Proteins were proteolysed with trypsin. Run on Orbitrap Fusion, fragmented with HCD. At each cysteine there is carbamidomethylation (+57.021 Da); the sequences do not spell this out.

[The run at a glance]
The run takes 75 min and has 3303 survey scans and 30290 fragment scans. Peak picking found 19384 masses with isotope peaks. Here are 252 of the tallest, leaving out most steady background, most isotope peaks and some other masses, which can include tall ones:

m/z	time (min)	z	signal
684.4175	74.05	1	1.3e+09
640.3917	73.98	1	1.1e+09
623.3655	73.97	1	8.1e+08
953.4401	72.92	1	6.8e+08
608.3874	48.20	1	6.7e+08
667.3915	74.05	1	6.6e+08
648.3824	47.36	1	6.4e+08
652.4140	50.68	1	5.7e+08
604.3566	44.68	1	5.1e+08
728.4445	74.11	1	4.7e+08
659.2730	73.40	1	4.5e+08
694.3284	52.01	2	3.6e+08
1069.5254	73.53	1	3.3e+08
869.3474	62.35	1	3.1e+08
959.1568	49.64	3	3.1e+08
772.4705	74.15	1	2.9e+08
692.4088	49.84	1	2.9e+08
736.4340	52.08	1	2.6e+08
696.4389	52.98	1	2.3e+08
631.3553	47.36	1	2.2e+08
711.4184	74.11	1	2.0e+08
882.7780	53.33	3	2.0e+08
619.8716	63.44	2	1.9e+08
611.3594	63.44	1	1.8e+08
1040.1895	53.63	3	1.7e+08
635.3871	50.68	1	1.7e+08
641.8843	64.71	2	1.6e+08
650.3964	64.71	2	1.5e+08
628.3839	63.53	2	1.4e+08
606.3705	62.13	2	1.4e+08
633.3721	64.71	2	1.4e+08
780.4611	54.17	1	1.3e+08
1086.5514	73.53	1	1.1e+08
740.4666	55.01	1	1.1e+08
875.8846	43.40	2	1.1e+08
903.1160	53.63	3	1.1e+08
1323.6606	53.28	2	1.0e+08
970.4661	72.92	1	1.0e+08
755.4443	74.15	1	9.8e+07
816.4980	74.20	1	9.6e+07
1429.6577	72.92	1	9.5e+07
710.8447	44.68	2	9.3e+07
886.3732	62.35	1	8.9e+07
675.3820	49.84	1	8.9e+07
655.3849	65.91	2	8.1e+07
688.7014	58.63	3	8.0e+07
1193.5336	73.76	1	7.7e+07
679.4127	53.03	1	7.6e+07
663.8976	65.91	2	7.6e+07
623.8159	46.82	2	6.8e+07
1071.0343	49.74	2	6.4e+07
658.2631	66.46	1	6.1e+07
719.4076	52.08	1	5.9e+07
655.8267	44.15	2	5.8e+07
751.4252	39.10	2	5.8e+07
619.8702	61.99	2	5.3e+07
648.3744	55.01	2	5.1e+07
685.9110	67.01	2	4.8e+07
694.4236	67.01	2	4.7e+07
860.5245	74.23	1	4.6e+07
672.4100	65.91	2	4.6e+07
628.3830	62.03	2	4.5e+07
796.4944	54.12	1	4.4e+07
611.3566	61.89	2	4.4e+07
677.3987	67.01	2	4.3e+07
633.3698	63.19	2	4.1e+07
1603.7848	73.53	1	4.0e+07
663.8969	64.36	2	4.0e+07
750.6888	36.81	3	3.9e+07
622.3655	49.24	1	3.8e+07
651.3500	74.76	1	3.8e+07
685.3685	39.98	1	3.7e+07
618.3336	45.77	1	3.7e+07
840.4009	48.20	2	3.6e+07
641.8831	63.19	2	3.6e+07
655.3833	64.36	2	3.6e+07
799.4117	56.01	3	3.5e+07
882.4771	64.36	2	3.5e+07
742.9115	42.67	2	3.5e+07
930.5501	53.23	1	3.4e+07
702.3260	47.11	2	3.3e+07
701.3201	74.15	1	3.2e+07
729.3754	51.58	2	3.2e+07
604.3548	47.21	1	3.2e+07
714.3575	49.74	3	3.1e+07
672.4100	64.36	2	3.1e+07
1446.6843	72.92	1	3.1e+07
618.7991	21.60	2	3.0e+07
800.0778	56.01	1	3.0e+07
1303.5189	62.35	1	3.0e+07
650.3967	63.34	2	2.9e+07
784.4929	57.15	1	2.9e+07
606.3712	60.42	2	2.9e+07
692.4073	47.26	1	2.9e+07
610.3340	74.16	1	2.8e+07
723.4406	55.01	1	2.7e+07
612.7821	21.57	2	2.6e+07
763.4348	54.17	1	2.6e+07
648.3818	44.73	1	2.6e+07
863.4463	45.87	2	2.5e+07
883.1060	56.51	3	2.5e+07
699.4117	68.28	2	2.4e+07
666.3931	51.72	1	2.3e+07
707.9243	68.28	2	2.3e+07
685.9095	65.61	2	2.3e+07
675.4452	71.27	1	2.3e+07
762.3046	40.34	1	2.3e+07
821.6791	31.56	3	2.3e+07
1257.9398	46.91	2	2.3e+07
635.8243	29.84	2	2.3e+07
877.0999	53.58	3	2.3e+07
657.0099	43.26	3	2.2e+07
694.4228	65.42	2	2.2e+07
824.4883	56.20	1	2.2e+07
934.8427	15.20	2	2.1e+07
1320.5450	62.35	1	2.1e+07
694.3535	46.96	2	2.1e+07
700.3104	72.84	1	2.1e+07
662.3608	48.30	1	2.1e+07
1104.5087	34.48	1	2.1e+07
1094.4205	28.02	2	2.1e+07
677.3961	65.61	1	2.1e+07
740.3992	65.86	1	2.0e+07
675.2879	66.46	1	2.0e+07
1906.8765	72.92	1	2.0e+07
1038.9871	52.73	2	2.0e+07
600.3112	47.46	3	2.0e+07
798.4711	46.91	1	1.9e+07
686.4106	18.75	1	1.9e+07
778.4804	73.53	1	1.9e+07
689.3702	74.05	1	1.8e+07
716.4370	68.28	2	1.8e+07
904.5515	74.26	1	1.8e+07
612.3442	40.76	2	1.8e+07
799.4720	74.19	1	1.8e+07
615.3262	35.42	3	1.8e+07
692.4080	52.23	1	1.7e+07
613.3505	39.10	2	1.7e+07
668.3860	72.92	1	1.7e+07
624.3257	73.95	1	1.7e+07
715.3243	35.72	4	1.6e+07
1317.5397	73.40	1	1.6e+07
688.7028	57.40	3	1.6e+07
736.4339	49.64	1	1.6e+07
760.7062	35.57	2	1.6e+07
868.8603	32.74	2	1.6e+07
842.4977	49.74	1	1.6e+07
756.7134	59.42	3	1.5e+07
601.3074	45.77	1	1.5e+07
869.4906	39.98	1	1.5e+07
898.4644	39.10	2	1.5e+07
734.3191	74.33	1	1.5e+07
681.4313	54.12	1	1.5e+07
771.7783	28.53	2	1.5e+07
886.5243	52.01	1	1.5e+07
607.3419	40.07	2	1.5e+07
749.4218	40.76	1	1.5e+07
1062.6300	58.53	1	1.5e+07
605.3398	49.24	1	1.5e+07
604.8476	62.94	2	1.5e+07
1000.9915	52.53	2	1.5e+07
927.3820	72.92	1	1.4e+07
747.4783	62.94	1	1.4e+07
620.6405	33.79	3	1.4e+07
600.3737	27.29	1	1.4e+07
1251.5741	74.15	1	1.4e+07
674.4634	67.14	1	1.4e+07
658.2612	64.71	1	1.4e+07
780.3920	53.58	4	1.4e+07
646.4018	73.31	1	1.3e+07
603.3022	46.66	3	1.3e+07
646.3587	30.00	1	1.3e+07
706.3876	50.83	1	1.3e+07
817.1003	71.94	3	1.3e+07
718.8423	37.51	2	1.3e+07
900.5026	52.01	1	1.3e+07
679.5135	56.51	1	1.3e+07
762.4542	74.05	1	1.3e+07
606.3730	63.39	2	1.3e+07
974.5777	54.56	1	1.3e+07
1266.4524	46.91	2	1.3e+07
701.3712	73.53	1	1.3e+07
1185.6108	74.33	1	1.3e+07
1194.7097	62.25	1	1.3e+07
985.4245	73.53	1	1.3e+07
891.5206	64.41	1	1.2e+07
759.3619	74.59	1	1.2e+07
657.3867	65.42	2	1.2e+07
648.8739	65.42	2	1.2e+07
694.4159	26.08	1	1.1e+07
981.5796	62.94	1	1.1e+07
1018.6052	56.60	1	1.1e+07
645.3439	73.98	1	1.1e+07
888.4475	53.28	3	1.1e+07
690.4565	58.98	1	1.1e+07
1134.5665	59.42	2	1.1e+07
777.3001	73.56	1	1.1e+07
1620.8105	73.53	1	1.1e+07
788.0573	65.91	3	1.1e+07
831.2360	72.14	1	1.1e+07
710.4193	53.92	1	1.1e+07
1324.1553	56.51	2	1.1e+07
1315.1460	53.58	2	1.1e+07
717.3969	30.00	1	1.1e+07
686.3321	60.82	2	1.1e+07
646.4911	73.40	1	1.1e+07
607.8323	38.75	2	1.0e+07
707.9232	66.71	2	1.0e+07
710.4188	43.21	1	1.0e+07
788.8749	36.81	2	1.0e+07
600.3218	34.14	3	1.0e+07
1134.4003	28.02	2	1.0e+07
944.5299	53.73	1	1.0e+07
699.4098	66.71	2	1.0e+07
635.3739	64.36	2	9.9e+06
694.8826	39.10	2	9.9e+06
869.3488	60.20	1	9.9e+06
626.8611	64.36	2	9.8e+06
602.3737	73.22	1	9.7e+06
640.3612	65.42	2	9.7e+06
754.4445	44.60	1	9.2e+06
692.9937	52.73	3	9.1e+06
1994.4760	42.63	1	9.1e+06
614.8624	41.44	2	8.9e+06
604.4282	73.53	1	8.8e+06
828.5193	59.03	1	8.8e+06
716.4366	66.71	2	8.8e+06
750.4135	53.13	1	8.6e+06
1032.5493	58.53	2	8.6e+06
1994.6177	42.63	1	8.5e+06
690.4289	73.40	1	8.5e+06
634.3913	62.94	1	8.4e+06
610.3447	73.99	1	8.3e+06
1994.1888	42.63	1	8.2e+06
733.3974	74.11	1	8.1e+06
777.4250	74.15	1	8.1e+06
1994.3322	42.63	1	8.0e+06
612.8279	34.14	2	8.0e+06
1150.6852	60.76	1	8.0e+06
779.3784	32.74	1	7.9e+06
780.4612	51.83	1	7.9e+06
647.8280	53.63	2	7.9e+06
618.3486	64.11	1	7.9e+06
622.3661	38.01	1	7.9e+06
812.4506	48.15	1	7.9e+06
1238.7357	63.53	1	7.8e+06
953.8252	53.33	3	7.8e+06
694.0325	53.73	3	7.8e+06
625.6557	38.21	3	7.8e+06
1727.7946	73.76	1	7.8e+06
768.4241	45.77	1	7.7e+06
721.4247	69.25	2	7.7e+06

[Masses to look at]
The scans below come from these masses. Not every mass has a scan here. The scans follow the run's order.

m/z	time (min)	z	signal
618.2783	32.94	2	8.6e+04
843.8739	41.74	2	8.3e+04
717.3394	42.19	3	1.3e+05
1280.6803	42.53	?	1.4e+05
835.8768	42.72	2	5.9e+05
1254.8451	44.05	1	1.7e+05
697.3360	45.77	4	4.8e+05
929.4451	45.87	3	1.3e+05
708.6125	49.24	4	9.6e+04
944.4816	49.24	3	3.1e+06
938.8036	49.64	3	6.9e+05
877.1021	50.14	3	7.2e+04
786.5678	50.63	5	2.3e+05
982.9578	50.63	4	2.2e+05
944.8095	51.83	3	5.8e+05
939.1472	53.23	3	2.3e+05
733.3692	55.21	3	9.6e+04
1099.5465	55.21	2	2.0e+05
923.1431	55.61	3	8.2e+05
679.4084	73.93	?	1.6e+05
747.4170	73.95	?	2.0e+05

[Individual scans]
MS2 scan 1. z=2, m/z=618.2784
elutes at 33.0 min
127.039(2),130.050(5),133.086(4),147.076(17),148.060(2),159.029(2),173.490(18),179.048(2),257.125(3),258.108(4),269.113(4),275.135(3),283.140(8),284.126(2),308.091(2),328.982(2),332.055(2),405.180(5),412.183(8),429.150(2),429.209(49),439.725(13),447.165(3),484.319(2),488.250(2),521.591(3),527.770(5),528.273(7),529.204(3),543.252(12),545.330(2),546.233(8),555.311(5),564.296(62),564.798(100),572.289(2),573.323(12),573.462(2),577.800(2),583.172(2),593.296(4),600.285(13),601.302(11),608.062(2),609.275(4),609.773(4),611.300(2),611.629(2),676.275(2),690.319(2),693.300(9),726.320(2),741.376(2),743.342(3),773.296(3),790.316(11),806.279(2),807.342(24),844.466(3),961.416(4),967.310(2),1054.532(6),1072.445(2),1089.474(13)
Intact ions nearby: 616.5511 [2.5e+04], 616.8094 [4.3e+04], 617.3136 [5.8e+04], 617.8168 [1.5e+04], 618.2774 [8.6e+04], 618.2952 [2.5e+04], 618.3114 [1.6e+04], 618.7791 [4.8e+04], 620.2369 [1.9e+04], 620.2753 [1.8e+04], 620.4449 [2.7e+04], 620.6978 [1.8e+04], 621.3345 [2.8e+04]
Plausible peptides:
1) M[+15.9949]GAGNVFNPGQQ [0.99]
Peak assignments: y1-NH3 130.050; y1 147.076; y2-H2O 257.125; y2-NH3 258.108; y2 275.135; int. PGQ 283.140; y4-NH3 412.183; b5-H2O 429.150; y4 429.209; b5 447.165; b6-NH3 529.204; y5 543.252; b6 546.233; parent-H2O^2+ 609.275; parent-H2O^2+ isotope 609.773; b7-NH3 676.275; y6 690.319; b7 693.300; b8-CH4SO 743.342; b8-NH3 790.316; b8 807.342; b10 961.416; b11-NH3 1072.445; b11 1089.474

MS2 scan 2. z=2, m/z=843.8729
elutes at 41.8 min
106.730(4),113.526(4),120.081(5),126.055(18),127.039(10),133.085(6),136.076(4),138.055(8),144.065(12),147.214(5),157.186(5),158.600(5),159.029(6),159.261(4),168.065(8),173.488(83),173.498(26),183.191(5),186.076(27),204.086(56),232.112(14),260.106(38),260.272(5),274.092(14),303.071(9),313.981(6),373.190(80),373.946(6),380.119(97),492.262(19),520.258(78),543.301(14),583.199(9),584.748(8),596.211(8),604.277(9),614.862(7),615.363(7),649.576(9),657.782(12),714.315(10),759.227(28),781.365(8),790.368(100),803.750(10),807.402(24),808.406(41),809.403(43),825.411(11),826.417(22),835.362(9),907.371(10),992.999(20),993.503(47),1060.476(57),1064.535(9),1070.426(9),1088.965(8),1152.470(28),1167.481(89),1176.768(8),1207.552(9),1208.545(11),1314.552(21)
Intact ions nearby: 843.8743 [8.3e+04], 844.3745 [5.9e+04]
Plausible peptides: unidentified

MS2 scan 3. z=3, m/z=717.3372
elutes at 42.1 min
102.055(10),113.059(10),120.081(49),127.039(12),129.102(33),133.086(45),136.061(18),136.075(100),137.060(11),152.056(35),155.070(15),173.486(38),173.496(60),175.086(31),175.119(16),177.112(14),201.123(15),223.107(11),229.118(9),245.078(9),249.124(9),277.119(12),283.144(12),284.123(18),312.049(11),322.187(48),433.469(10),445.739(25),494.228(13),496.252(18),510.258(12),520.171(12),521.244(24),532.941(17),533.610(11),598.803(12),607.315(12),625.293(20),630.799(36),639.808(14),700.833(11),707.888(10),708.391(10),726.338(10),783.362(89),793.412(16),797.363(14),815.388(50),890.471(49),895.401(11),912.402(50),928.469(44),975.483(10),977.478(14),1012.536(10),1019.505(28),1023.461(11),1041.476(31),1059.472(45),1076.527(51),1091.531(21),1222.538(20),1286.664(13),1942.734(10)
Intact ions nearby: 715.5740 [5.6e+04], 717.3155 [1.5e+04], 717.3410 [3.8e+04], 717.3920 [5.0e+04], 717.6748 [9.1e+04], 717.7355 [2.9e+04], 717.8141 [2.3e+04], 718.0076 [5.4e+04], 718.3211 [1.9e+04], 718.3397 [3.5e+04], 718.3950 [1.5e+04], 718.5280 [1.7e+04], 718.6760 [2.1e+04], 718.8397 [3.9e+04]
Plausible peptides:
1) LSAKGDDGALYFEGTEGTYR [0.90]
Peak assignments: E immonium 102.055; F immonium 120.081; Y immonium 136.075; y1 175.119; b2 201.123; int. FE-CO 249.124; int. FE 277.119; y4 496.252; y5 625.293; y6 726.338; y7 783.362; b9 815.388; y8 912.402; b10 928.469; y9 1059.472; b11 1091.531; y10 1222.538

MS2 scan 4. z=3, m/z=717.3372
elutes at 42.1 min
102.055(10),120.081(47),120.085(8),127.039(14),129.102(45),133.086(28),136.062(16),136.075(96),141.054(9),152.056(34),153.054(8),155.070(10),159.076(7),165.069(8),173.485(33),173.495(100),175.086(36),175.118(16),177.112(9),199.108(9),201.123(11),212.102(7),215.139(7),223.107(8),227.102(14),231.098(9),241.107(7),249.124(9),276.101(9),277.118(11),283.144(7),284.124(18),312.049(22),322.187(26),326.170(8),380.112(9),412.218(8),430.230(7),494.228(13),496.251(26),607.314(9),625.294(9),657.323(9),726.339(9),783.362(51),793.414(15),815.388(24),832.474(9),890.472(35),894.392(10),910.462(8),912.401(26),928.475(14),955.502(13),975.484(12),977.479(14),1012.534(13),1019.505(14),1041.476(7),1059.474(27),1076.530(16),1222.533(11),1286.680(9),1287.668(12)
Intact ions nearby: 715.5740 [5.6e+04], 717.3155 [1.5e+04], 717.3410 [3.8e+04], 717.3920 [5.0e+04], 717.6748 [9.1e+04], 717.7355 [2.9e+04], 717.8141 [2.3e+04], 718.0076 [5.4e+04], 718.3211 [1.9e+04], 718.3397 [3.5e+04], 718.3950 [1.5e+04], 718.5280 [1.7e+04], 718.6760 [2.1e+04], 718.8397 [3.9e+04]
The same precursor as scan 3 and at about the same time. Shared peaks include scan 3's y1, y4, y5, y6, y7, y8, y9 and y10.
Plausible peptides:
1) LSAKGDDGALYFEGTEGTYR [0.90]
Peak assignments: E immonium 102.055; F immonium 120.081; Y immonium 136.075; y1 175.118; b2 201.123; y4 496.251; y5 625.294; y6 726.339; y7 783.362; b9 815.388; y8-H2O 894.392; b10-H2O 910.462; y8 912.401; b10 928.475; y9 1059.474; y10 1222.533

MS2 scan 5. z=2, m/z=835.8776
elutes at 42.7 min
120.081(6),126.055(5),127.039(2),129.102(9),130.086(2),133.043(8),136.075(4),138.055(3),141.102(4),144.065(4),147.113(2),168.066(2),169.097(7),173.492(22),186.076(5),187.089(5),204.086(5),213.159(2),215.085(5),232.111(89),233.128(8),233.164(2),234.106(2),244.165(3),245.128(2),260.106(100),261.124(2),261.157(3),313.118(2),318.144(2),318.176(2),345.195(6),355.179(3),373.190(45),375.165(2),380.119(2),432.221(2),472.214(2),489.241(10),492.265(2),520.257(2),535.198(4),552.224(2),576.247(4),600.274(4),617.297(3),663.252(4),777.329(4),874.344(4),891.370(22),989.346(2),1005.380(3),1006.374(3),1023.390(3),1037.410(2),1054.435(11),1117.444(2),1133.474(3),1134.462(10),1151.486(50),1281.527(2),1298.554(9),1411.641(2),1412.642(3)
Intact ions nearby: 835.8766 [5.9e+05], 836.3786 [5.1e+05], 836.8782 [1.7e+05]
Plausible peptides:
1) CVLFPYGGCQGNGNK [0.99]
Peak assignments: F immonium 120.081; y1-H2O 129.102; y1-NH3 130.086; a1 133.043; Y immonium 136.075; y1 147.113; int. VL 213.159; a2 232.111; int. PY-CO 233.128; int. FP 245.128; b2 260.106; int. PY 261.124; y2 261.157; int. PYG 318.144; y3 318.176; a3 345.195; b3-H2O 355.179; b3 373.190; int. PYGG 375.165; y4 432.221; y5-NH3 472.214; y5 489.241; a4 492.265; b4 520.257; int. PYGGC 535.198; y11^2+ 576.247; y6-NH3 600.274; y6 617.297; int. PYGGCQ 663.252; y7 777.329; y9-NH3 874.344; y9 891.370; y10-NH3 1037.410; y11-NH3 1134.462; y11 1151.486; y12-NH3 1281.527; y12 1298.554; y13 1411.641; y13 isotope 1412.642

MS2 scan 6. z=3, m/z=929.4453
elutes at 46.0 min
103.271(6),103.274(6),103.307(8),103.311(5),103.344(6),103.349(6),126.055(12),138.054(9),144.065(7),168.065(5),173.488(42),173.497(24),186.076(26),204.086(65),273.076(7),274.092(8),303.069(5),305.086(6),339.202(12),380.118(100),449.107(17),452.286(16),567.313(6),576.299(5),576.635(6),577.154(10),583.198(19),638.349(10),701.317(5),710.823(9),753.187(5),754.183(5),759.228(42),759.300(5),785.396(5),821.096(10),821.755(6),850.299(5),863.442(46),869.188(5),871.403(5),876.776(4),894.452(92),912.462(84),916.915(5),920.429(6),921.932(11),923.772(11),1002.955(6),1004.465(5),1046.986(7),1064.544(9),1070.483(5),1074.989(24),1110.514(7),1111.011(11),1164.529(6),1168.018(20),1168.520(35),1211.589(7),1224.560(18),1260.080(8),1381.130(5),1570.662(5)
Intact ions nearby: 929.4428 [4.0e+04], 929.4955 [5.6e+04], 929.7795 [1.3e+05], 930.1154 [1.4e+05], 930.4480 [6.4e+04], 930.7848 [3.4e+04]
Plausible peptides:
1) GPLAIDAGSYTGSSGGYNSPHNKNFFK [0.60]
2) none of these [0.40]
Peak assignments: b4 339.202; b5 452.286; b6 567.313; b7 638.349; parent-NH3^3+ 923.772; y18^2+ 1002.955; y20^2+ 1074.989; y21^2+ 1110.514; y21^2+ isotope 1111.011; b24-H2O^2+ 1164.529; y22^2+ 1168.018; y22^2+ isotope 1168.520; y23^2+ 1224.560; y24^2+ 1260.080

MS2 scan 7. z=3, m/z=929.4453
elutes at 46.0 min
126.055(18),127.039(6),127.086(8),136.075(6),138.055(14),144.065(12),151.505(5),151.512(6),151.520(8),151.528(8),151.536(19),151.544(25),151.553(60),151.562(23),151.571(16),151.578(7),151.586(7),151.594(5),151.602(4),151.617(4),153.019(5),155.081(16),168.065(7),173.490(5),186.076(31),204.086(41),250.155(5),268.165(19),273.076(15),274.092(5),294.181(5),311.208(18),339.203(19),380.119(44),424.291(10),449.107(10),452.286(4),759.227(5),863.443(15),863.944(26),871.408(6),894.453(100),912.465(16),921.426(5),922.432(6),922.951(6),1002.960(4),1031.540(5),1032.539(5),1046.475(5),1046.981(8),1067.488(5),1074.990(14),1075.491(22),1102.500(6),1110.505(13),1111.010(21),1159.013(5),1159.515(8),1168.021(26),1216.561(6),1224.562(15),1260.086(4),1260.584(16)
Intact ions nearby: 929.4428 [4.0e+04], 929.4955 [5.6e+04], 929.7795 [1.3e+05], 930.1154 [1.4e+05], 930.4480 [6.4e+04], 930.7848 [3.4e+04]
Plausible peptides:
1) GPLAIDAGSYTGSSGGYNSPHNKNFFK [0.90]
Peak assignments: a2 127.086; Y immonium 136.075; b2 155.081; b3-H2O 250.155; b3 268.165; y2 294.181; a4 311.208; b4 339.203; a5 424.291; b5 452.286; y17^2+ 921.426; y18^2+ 1002.960; y8 1031.540; y8 isotope 1032.539; y19^2+ 1046.475; y19^2+ isotope 1046.981; y20^2+ 1074.990; y20^2+ isotope 1075.491; y21^2+ 1110.505; y21^2+ isotope 1111.010; y22-H2O^2+ 1159.013; y22-NH3^2+ 1159.515; y22^2+ 1168.021; y23^2+ 1224.562; y24^2+ 1260.086

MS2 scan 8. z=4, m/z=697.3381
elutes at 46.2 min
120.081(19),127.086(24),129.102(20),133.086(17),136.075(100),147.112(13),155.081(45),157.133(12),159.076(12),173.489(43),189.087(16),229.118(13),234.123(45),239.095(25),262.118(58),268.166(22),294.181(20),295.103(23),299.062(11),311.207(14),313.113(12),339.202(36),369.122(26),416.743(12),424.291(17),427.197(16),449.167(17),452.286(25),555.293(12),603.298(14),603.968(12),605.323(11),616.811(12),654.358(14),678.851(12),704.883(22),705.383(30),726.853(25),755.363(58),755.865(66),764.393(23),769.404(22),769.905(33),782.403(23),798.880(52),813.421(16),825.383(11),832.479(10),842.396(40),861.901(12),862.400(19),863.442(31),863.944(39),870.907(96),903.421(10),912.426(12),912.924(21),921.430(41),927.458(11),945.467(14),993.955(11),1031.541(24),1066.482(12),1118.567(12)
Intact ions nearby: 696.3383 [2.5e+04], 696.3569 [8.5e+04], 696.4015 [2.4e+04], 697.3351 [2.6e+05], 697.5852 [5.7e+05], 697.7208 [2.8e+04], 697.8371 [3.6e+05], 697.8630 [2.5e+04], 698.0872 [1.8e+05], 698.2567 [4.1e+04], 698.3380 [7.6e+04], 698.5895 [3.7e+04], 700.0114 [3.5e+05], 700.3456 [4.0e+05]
Same neutral mass as scan 7, at another charge and at about the same time. Recurring here: that scan's b2, b3, b4, b5, y2, y8 and y17^2+.
Plausible peptides:
1) GPLAIDAGSYTGSSGGYNSPHNKNFFK [0.99]
Peak assignments: F immonium 120.081; a2 127.086; y1-H2O 129.102; Y immonium 136.075; y1 147.112; b2 155.081; int. TG 159.076; int. ID 229.118; int. NF-CO 234.123; int. NF 262.118; b3 268.166; y2 294.181; a4 311.207; b4 339.202; a5 424.291; b5 452.286; y4 555.293; y10^2+ 616.811; y12^2+ 726.853; y13^2+ 755.363; y13^2+ isotope 755.865; b9-H2O 764.393; b9 782.403; y14^2+ 798.880; y15^2+ 842.396; y16-H2O^2+ 861.901; y16-NH3^2+ 862.400; y16^2+ 870.907; y17-H2O^2+ 912.426; y17-NH3^2+ 912.924; y17^2+ 921.430; b10-H2O 927.458; b10 945.467; y18-H2O^2+ 993.955; y8 1031.541; y20-NH3^2+ 1066.482; y9 1118.567

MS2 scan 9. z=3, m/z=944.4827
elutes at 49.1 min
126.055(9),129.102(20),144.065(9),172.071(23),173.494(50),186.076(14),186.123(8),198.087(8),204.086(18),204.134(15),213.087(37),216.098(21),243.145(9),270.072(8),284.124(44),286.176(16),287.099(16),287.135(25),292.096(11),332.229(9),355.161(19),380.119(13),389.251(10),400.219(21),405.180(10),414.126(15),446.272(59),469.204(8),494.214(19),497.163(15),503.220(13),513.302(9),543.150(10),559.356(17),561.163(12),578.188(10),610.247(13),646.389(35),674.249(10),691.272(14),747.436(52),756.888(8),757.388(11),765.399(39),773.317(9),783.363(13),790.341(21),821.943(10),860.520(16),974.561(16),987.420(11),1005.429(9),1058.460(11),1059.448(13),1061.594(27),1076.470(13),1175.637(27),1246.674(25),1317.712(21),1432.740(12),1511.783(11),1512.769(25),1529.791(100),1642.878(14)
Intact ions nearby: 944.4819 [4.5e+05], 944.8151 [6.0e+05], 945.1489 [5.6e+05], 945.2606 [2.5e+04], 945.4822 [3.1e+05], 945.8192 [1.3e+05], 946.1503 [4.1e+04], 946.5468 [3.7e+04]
Plausible peptides:
1) NGDSGM[+15.9949]LVNTALLPDAANSNITSIGGKGK [0.99]
Peak assignments: y1-H2O 129.102; b2 172.071; y2-H2O 186.123; int. NT-H2O 198.087; y2 204.134; int. PD 213.087; int. NT 216.098; int. GGK 243.145; b3-NH3 270.072; int. PDA 284.124; int. TAL 286.176; b3 287.099; int. NTA 287.135; int. SGM[+15.9949] 292.096; y3 332.229; int. PDAA 355.161; y4 389.251; int. NTAL 400.219; int. SGM[+15.9949]L 405.180; b5-NH3 414.126; y5 446.272; int. PDAAN 469.204; y6 559.356; b6-NH3 561.163; b6 578.188; y7 646.389; b7-NH3 674.249; b7 691.272; y8 747.436; y16-NH3^2+ 756.888; y16-NH3^2+ isotope 757.388; y16^2+ 765.399; b8-NH3 773.317; b8 790.341; y17^2+ 821.943; y9 860.520; y10 974.561; b10-H2O 987.420; b10 1005.429; b11-H2O 1058.460; b11-NH3 1059.448; y11 1061.594; b11 1076.470; y12 1175.637; y13 1246.674; y14 1317.712; y15 1432.740; y16-H2O 1511.783; y16-NH3 1512.769; y16 1529.791; y17 1642.878

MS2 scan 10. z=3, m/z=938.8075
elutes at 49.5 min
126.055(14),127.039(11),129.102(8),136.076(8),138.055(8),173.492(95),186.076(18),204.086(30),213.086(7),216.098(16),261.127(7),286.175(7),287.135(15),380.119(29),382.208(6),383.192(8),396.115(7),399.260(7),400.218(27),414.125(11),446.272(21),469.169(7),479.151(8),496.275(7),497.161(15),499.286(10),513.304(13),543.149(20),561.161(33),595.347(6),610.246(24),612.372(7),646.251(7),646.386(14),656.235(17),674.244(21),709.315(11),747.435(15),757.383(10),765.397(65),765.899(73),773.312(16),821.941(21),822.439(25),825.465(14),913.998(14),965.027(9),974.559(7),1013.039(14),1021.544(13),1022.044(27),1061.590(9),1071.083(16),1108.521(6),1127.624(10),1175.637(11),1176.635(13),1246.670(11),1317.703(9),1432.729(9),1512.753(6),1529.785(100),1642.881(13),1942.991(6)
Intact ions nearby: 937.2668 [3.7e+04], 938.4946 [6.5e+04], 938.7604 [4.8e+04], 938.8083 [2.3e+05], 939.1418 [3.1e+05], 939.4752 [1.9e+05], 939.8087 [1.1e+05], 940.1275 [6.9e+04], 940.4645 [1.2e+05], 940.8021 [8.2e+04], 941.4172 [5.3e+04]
Against scan 9, the neutral mass is about 17.03 Da lighter. Recurring here: that scan's y12, y13, y14, y15, y16, y16^2+, y17 and y17^2+. Shifted by that mass: scan 9's b6 to 561.161, b7 to 674.244, b8 to 773.312.
Plausible peptides:
1) N[-17.0265]GDSGM[+15.9949]LVNTALLPDAANSNITSIGGKGK [0.70]
2) none of these [0.30]
Peak assignments: y1-H2O 129.102; int. PD 213.086; int. NT 216.098; int. M[+15.9949]L 261.127; int. TAL 286.175; int. NTA 287.135; b5-H2O 396.115; int. TALL 399.260; int. NTAL 400.218; b5 414.125; y5 446.272; b6-CH4SO 497.161; b6-H2O 543.149; b6 561.161; b7-CH4SO 610.246; a7 646.251; y7 646.386; b7-H2O 656.235; b7 674.244; b8-CH4SO 709.315; y8 747.435; y16^2+ 765.397; y16^2+ isotope 765.899; b8 773.312; y17^2+ 821.941; y17^2+ isotope 822.439; y19^2+ 913.998; y10 974.559; y21-NH3^2+ 1013.039; y21^2+ 1021.544; y21^2+ isotope 1022.044; y11 1061.590; y22^2+ 1071.083; b12-CH4SO 1108.521; y23^2+ 1127.624; y12 1175.637; y12 isotope 1176.635; y13 1246.670; y14 1317.703; y15 1432.729; y16-NH3 1512.753; y16 1529.785; y17 1642.881

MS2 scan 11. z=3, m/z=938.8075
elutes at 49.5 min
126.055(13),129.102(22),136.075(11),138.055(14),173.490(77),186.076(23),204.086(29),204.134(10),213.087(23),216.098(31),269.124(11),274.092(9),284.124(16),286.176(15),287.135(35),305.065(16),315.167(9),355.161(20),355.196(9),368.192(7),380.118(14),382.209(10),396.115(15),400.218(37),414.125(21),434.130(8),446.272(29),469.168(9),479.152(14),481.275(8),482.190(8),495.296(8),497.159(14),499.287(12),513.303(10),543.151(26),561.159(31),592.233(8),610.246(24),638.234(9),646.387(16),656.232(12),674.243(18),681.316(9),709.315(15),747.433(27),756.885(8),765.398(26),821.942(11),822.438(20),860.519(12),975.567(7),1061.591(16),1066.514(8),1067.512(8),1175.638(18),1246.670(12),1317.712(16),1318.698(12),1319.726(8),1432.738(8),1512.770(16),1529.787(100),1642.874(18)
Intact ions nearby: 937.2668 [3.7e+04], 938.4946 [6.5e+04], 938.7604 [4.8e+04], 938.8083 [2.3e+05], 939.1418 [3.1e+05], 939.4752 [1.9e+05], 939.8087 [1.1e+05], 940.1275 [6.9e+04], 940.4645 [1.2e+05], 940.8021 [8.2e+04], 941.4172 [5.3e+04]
Compared with scan 9, the neutral mass is about 17.03 Da lighter. Shared peaks include that scan's y12, y13, y14, y15, y16, y16^2+, y17 and y17^2+. Moved by the same mass: scan 9's b6 to 561.159, b7 to 674.243.
Plausible peptides:
1) N[-17.0265]GDSGM[+15.9949]LVNTALLPDAANSNITSIGGKGK [0.70]
2) none of these [0.30]
Peak assignments: y1-H2O 129.102; y2 204.134; int. PD 213.087; int. NT 216.098; int. NTA-H2O 269.124; int. PDA 284.124; int. TAL 286.176; int. NTA 287.135; int. VNT 315.167; int. PDAA 355.161; b5-H2O 396.115; int. NTAL 400.218; b5 414.125; y5 446.272; b6-CH4SO 497.159; b6-H2O 543.151; b6 561.159; b7-CH4SO 610.246; y7 646.387; b7-H2O 656.232; b7 674.243; b8-CH4SO 709.315; y8 747.433; y16-NH3^2+ 756.885; y16^2+ 765.398; y17^2+ 821.942; y17^2+ isotope 822.438; y9 860.519; y11 1061.591; y12 1175.638; y13 1246.670; y14 1317.712; y15 1432.738; y16-NH3 1512.770; y16 1529.787; y17 1642.874

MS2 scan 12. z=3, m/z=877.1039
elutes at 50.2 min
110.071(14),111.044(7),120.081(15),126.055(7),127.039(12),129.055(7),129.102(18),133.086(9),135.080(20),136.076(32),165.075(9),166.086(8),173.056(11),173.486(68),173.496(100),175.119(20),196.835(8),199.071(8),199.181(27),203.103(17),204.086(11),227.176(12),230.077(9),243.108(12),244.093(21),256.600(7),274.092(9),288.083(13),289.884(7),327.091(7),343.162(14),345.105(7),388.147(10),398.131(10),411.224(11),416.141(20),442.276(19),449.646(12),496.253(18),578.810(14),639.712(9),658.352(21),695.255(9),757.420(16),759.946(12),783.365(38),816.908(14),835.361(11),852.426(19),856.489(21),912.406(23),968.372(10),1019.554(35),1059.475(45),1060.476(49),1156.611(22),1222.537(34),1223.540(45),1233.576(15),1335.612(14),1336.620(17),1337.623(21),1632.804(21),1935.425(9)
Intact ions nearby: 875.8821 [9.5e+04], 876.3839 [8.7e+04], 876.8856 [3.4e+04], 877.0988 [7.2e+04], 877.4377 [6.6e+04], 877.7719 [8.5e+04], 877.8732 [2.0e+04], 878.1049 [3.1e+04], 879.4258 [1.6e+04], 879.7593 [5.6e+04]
Plausible peptides:
1) LLDNLNQDAPDTYHYVVSEPLGR [0.90]
Peak assignments: H immonium 110.071; Y immonium 136.076; y1 175.119; a2 199.181; b2 227.176; int. LDN 343.162; y4 442.276; y10^2+ 578.810; y6 658.352; y7 757.420; y14^2+ 816.908; y15^2+ 852.426; y8 856.489; y9 1019.554; y10 1156.611; y14 1632.804
Probable second peptide in the scan: GDDGALYFEGTEGTYR (2+, m/z 875.88): b2 173.056; b3 288.083; b4 345.105; b5 416.141; y4 496.253; y7 783.365; y8 912.406; y9 1059.475; y10 1222.537

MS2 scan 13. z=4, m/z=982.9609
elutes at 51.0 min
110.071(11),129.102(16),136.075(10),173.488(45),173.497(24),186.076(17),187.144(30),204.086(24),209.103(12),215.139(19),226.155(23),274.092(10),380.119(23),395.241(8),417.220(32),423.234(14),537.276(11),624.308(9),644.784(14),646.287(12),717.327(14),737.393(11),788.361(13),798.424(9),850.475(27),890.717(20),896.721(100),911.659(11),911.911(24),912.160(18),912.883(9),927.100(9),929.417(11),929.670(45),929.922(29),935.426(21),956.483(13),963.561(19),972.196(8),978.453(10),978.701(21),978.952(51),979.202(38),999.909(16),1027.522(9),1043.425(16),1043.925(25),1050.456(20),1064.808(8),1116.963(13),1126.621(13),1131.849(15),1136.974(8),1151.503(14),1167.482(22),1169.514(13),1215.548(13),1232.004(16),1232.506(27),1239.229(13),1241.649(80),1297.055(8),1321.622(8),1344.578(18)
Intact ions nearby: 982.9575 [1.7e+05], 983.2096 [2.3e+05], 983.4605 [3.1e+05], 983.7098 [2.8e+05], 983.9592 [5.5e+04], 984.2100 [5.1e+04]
Plausible peptides:
1) TIAHNSLLIYDPKETFSSSGYGGSDHTDFAANDGGQR [0.99]
Peak assignments: H immonium 110.071; Y immonium 136.075; a2 187.144; int. AH 209.103; b2 215.139; int. PK 226.155; a4 395.241; y4 417.220; b4 423.234; b5 537.276; b6 624.308; y12^2+ 644.784; y6 646.287; y7 717.327; b7 737.393; y8 788.361; b14^2+ 798.424; b8 850.475; y26^3+ 896.721; y34^4+ 911.659; y34^4+ isotope 911.911; y34^4+ 2nd isotope 912.160; y18^2+ 912.883; y35^4+ 929.417; y35^4+ isotope 929.670; y35^4+ 2nd isotope 929.922; y9 935.426; b9 963.561; parent-H2O^4+ 978.453; parent-NH3^4+ 978.701; parent-NH3^4+ isotope 978.952; parent-NH3^4+ 2nd isotope 979.202; y20^2+ 999.909; y21^2+ 1043.425; y21^2+ isotope 1043.925; y10 1050.456; y30^3+ 1064.808; y22^2+ 1116.963; b10 1126.621; y11 1151.503; y23^2+ 1167.482; y24^2+ 1232.004; y24^2+ isotope 1232.506; b11 1241.649; y26^2+ 1344.578

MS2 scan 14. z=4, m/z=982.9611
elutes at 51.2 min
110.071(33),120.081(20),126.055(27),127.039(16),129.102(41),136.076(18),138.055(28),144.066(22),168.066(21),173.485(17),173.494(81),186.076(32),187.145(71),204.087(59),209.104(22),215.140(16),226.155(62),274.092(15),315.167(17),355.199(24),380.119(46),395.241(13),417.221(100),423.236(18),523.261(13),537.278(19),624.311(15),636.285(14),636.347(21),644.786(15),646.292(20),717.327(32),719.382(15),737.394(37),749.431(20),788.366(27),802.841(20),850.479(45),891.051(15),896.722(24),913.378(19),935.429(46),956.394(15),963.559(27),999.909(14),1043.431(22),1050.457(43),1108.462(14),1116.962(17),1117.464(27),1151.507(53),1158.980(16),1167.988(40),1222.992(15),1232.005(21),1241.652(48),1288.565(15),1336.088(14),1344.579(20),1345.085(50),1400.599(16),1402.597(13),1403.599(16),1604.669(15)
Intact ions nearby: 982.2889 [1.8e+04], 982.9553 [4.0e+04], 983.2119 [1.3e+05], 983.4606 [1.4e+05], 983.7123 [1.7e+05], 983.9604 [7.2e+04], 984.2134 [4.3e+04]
Same precursor as scan 13 and at about the same time. Recurring here: scan 13's y11, y12^2+, y20^2+, y21^2+, y22^2+, y24^2+, y26^2+ and y26^3+.
Plausible peptides:
1) TIAHNSLLIYDPKETFSSSGYGGSDHTDFAANDGGQR [0.99]
Peak assignments: H immonium 110.071; F immonium 120.081; Y immonium 136.076; a2 187.145; int. AH 209.104; b2 215.140; int. PK 226.155; int. NSL 315.167; int. PKE 355.199; a4 395.241; y4 417.221; b4 423.236; b5 537.278; b6 624.311; y12^2+ 644.786; y6 646.292; y7 717.327; b7-H2O 719.382; b7 737.394; y8 788.366; y16^2+ 802.841; b8 850.479; y26^3+ 896.722; y9 935.429; y19^2+ 956.394; b9 963.559; y20^2+ 999.909; y21^2+ 1043.431; y10 1050.457; y22-NH3^2+ 1108.462; y22^2+ 1116.962; y22^2+ isotope 1117.464; y11 1151.507; y23-NH3^2+ 1158.980; y24-H2O^2+ 1222.992; y24^2+ 1232.005; b11 1241.652; y12 1288.565; y26^2+ 1344.579; y26^2+ isotope 1345.085; y13 1403.599; y16 1604.669

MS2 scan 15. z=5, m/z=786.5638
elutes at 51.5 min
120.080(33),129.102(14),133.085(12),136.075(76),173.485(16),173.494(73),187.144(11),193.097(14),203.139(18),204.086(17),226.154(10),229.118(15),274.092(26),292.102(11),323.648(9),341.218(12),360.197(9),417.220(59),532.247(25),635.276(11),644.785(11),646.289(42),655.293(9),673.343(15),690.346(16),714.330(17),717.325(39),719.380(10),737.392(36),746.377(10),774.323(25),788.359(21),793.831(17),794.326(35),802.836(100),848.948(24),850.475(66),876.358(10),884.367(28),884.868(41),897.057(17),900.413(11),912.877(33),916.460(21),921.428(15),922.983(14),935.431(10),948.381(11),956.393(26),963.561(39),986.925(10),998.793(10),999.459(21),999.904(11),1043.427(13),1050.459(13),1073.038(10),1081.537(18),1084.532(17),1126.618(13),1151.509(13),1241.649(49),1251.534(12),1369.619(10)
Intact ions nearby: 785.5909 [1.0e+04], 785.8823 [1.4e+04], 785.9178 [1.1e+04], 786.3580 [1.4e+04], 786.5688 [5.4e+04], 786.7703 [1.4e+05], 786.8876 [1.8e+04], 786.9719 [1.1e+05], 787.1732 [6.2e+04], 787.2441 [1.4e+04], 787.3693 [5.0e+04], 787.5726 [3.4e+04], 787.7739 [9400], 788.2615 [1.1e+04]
The same neutral mass as scan 13, at another charge. The peaks in common include scan 13's y8, y9, y10, y11, y12^2+, y18^2+, y20^2+ and y21^2+.
Plausible peptides:
1) TIAHNSLLIYDPKETFSSSGYGGSDHTDFAANDGGQR [0.90]
Peak assignments: F immonium 120.080; Y immonium 136.075; a2 187.144; int. PK 226.154; y6^2+ 323.648; y3 360.197; y4 417.220; y5 532.247; y12^2+ 644.785; y6 646.289; b18^3+ 673.343; int. PKETFS 690.346; y7 717.325; b7-H2O 719.380; b7 737.392; y15^2+ 774.323; y8 788.359; y16-H2O^2+ 793.831; y16-NH3^2+ 794.326; y16^2+ 802.836; b15^2+ 848.948; b8 850.475; y17^2+ 884.367; y17^2+ isotope 884.868; y18^2+ 912.877; y9 935.431; y19^2+ 956.393; b9 963.561; b28^3+ 998.793; y20^2+ 999.904; y21^2+ 1043.427; y10 1050.459; b20^2+ 1081.537; b10 1126.618; y11 1151.509; b11 1241.649

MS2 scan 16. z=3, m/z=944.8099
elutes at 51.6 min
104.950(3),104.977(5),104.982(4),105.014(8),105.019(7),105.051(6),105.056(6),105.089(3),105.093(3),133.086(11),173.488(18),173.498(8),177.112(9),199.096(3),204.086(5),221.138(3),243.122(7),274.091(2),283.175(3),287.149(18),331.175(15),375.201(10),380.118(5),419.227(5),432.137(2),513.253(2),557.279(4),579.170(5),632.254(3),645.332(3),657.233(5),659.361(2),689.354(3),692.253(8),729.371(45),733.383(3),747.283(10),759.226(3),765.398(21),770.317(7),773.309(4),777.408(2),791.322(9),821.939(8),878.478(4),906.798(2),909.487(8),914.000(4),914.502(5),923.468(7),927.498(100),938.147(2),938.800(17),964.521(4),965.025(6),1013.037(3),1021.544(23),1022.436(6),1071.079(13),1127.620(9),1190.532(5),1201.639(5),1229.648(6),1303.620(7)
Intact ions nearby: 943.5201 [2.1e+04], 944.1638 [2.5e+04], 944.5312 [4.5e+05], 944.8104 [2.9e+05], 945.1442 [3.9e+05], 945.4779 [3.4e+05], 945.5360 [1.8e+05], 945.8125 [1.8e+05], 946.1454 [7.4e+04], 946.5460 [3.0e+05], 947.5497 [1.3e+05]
Relative to scan 9, this peptide measures about 0.98 Da heavier. Recurring here: that scan's y16^2+ and y17^2+. Moved by the same mass: scan 9's b6 to 579.170, b7 to 692.253, b8 to 791.322.
Plausible peptides:
1) N[+0.9840]GDSGM[+15.9949]LVNTALLPDAANSNITSIGGKGK [0.85]
2) none of these [0.15]
Peak assignments: b5 432.137; b6 579.170; y14^2+ 659.361; b7 692.253; y16^2+ 765.398; b8-H2O 773.309; b8 791.322; y17^2+ 821.939; y18^2+ 878.478; y19^2+ 914.000; y19^2+ isotope 914.502; parent-CH4SO^3+ 923.468; parent-H2O^3+ 938.800; y20^2+ 964.521; y20^2+ isotope 965.025; y21-NH3^2+ 1013.037; y21^2+ 1021.544; y22^2+ 1071.079; y23^2+ 1127.620; b12 1190.532; y25^2+ 1229.648; b13 1303.620

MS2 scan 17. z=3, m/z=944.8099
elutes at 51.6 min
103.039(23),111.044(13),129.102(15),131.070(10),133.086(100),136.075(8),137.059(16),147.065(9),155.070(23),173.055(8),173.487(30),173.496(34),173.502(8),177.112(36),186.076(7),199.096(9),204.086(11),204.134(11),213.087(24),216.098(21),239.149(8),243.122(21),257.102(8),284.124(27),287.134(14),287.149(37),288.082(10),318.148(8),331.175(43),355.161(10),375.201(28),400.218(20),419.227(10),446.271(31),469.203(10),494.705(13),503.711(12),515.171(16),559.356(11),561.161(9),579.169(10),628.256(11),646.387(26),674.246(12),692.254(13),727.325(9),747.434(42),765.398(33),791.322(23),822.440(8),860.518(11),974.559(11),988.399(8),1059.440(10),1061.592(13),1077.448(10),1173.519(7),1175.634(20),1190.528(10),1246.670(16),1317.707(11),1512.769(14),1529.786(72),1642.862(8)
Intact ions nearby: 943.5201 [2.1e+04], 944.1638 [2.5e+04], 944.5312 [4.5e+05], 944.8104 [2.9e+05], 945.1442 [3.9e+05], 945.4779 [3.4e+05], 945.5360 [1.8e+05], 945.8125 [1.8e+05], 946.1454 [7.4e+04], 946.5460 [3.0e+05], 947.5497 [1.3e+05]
Same precursor as scan 16 and at about the same time. Shared peaks include scan 16's b6, b7, b8, b12 and y16^2+.
Plausible peptides:
1) N[+0.9840]GDSGM[+15.9949]LVNTALLPDAANSNITSIGGKGK [0.98]
Peak assignments: y1-H2O 129.102; b2 173.055; y2 204.134; int. PDA 284.124; int. NTA 287.134; b3 288.082; int. GM[+15.9949]L 318.148; int. PDAA 355.161; int. NTAL 400.218; y5 446.271; int. PDAAN 469.203; b6-CH4SO 515.171; y6 559.356; b6-H2O 561.161; b6 579.169; b7-CH4SO 628.256; y7 646.387; b7-H2O 674.246; b7 692.254; b8-CH4SO 727.325; y8 747.434; y16^2+ 765.398; b8 791.322; y9 860.518; y10 974.559; b10-H2O 988.399; b11-H2O 1059.440; y11 1061.592; b11 1077.448; y12 1175.634; b12 1190.528; y13 1246.670; y14 1317.707; y16-NH3 1512.769; y16 1529.786; y17 1642.862

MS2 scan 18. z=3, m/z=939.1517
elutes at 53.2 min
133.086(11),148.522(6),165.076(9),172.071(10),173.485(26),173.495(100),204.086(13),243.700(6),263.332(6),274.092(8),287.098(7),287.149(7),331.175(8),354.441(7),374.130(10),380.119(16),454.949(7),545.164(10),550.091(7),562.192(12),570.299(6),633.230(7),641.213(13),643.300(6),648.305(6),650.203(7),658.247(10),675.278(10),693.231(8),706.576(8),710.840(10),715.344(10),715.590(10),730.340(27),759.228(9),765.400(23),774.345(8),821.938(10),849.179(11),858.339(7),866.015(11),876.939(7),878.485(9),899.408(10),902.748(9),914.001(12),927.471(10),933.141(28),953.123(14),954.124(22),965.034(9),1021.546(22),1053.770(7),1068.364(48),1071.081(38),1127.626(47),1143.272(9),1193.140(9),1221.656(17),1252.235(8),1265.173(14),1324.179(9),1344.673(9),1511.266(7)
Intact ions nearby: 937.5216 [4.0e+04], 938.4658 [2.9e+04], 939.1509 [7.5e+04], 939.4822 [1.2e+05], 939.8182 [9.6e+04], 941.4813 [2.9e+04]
Against scan 9, this peptide measures about 15.99 Da lighter. Shared peaks include that scan's b2, b3, y16^2+ and y17^2+. Moved by the same mass: that scan's b6 to 562.192, b7 to 675.278, b8 to 774.345.
Plausible peptides:
1) NGDSGMLVNTALLPDAANSNITSIGGKGK [0.90]
Peak assignments: b2 172.071; b3 287.098; b4 374.130; b6-NH3 545.164; b6 562.192; b7-NH3 658.247; b7 675.278; y16^2+ 765.400; b8 774.345; y17^2+ 821.938; y18^2+ 878.485; y19^2+ 914.001; parent-H2O^3+ 933.141; y21^2+ 1021.546; y22^2+ 1071.081; y23^2+ 1127.626; y24^2+ 1193.140; y25^2+ 1221.656; y26^2+ 1265.173

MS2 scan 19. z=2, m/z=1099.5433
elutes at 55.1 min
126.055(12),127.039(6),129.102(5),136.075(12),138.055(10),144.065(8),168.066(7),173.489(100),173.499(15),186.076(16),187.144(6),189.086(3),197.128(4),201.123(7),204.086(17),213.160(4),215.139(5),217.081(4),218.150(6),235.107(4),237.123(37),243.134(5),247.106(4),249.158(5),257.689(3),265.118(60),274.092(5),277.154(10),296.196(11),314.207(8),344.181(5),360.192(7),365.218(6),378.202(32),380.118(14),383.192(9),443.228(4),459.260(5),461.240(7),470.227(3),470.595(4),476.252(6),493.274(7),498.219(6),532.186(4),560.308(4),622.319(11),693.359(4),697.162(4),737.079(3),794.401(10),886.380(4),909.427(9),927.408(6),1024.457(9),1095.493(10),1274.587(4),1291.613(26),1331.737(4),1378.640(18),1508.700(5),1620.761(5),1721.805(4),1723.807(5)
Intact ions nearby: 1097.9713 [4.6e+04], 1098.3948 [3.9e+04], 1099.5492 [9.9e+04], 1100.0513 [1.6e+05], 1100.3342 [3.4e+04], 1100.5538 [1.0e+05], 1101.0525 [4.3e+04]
Plausible peptides:
1) TYLVTLESPVADDTAEQFAK [0.90]
Peak assignments: y1-H2O 129.102; Y immonium 136.075; int. TL-CO 187.144; int. ES-CO 189.086; int. PV 197.128; y2-NH3 201.123; int. LV 213.160; int. TL 215.139; int. ES 217.081; y2 218.150; a2 237.123; int. LE 243.134; b2-H2O 247.106; int. YL-CO 249.158; b2 265.118; int. YL 277.154; int. LVT-H2O 296.196; int. LVT 314.207; int. TLE 344.181; b3-H2O 360.192; y3 365.218; b3 378.202; int. PVAD 383.192; b4-H2O 459.260; y4-NH3 476.252; y4 493.274; int. PVADD 498.219; b5-H2O 560.308; y5 622.319; y6 693.359; y7 794.401; y8 909.427; y9 1024.457; y10 1095.493; y12-NH3 1274.587; y12 1291.613; y13 1378.640; y15 1620.761; y16 1721.805

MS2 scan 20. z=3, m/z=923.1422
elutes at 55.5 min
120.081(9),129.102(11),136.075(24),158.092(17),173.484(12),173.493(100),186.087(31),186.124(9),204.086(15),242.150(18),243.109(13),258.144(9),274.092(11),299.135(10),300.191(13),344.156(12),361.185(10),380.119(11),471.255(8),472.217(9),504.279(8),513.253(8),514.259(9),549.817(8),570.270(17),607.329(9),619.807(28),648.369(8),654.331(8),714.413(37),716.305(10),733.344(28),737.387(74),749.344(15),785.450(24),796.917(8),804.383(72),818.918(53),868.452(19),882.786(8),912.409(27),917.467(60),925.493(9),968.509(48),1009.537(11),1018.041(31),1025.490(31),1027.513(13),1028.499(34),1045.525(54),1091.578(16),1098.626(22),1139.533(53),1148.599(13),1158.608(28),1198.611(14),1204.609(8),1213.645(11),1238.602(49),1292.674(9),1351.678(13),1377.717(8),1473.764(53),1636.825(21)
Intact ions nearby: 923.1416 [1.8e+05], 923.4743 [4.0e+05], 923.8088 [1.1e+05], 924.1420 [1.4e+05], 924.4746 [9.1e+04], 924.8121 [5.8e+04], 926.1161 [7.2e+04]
Plausible peptides:
1) NAGTQNFVSIVYPYDGQKAPEISIR [0.99]
Peak assignments: F immonium 120.081; Y immonium 136.075; a2 158.092; b2 186.087; b3 243.109; int. VSI 300.191; b4 344.156; int. NFV 361.185; b5 472.217; y10^2+ 549.817; y11^2+ 607.329; y6 714.413; b7-NH3 716.305; y13^2+ 737.387; y7 785.450; y14^2+ 818.918; y15^2+ 868.452; parent-NH3^3+ 917.467; y17^2+ 968.509; y18-NH3^2+ 1009.537; y18^2+ 1018.041; y19^2+ 1091.578; y10 1098.626; y20^2+ 1148.599; y11 1213.645; y13 1473.764; y14 1636.825

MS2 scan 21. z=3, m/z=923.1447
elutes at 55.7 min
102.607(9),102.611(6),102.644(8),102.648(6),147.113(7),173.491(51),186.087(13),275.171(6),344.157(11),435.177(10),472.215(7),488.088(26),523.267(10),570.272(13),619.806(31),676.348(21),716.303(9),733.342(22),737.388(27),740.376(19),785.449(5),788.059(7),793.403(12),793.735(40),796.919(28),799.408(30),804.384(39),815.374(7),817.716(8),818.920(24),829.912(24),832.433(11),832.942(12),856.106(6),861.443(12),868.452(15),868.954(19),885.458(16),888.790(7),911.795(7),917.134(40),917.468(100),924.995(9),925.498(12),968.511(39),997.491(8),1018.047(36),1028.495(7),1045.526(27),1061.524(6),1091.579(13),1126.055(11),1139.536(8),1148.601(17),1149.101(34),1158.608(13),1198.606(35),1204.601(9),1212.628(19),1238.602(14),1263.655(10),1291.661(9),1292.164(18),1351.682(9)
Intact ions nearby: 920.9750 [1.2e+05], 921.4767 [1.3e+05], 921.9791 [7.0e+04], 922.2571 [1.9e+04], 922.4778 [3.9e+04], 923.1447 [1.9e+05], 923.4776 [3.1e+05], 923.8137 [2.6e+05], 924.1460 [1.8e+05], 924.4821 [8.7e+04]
Same precursor as scan 20 and at about the same time. Recurring here: that scan's y7, y13^2+, y14^2+, y15^2+, y17^2+, y18^2+, y19^2+ and y20^2+.
Plausible peptides:
1) NAGTQNFVSIVYPYDGQKAPEISIR [0.90]
Peak assignments: b2 186.087; b4 344.157; b5 472.215; b7-NH3 716.303; y13^2+ 737.388; y7 785.449; b8-NH3 815.374; y14^2+ 818.920; y23^3+ 861.443; y15^2+ 868.452; y15^2+ isotope 868.954; parent-H2O^3+ 917.134; parent-NH3^3+ 917.468; y16^2+ 924.995; y16^2+ isotope 925.498; y17^2+ 968.511; y18^2+ 1018.047; y19^2+ 1091.579; y20^2+ 1148.601; y20^2+ isotope 1149.101; y21^2+ 1212.628; y23^2+ 1291.661; y23^2+ isotope 1292.164

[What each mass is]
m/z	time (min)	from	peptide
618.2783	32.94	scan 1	M[+15.9949]GAGNVFNPGQQ
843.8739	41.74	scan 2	not assigned
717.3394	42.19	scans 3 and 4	LSAKGDDGALYFEGTEGTYR
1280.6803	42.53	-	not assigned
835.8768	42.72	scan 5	CVLFPYGGCQGNGNK
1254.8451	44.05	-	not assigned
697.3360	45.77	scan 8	GPLAIDAGSYTGSSGGYNSPHNKNFFK
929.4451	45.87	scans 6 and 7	GPLAIDAGSYTGSSGGYNSPHNKNFFK
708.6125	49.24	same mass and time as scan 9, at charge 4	NGDSGM[+15.9949]LVNTALLPDAANSNITSIGGKGK
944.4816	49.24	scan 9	NGDSGM[+15.9949]LVNTALLPDAANSNITSIGGKGK
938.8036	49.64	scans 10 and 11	N[-17.0265]GDSGM[+15.9949]LVNTALLPDAANSNITSIGGKGK (uncertain)
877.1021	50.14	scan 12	LLDNLNQDAPDTYHYVVSEPLGR
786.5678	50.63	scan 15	TIAHNSLLIYDPKETFSSSGYGGSDHTDFAANDGGQR
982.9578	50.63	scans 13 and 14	TIAHNSLLIYDPKETFSSSGYGGSDHTDFAANDGGQR
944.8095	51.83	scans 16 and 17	N[+0.9840]GDSGM[+15.9949]LVNTALLPDAANSNITSIGGKGK
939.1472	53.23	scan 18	NGDSGMLVNTALLPDAANSNITSIGGKGK
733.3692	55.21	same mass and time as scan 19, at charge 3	TYLVTLESPVADDTAEQFAK
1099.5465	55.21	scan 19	TYLVTLESPVADDTAEQFAK
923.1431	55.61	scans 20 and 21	NAGTQNFVSIVYPYDGQKAPEISIR
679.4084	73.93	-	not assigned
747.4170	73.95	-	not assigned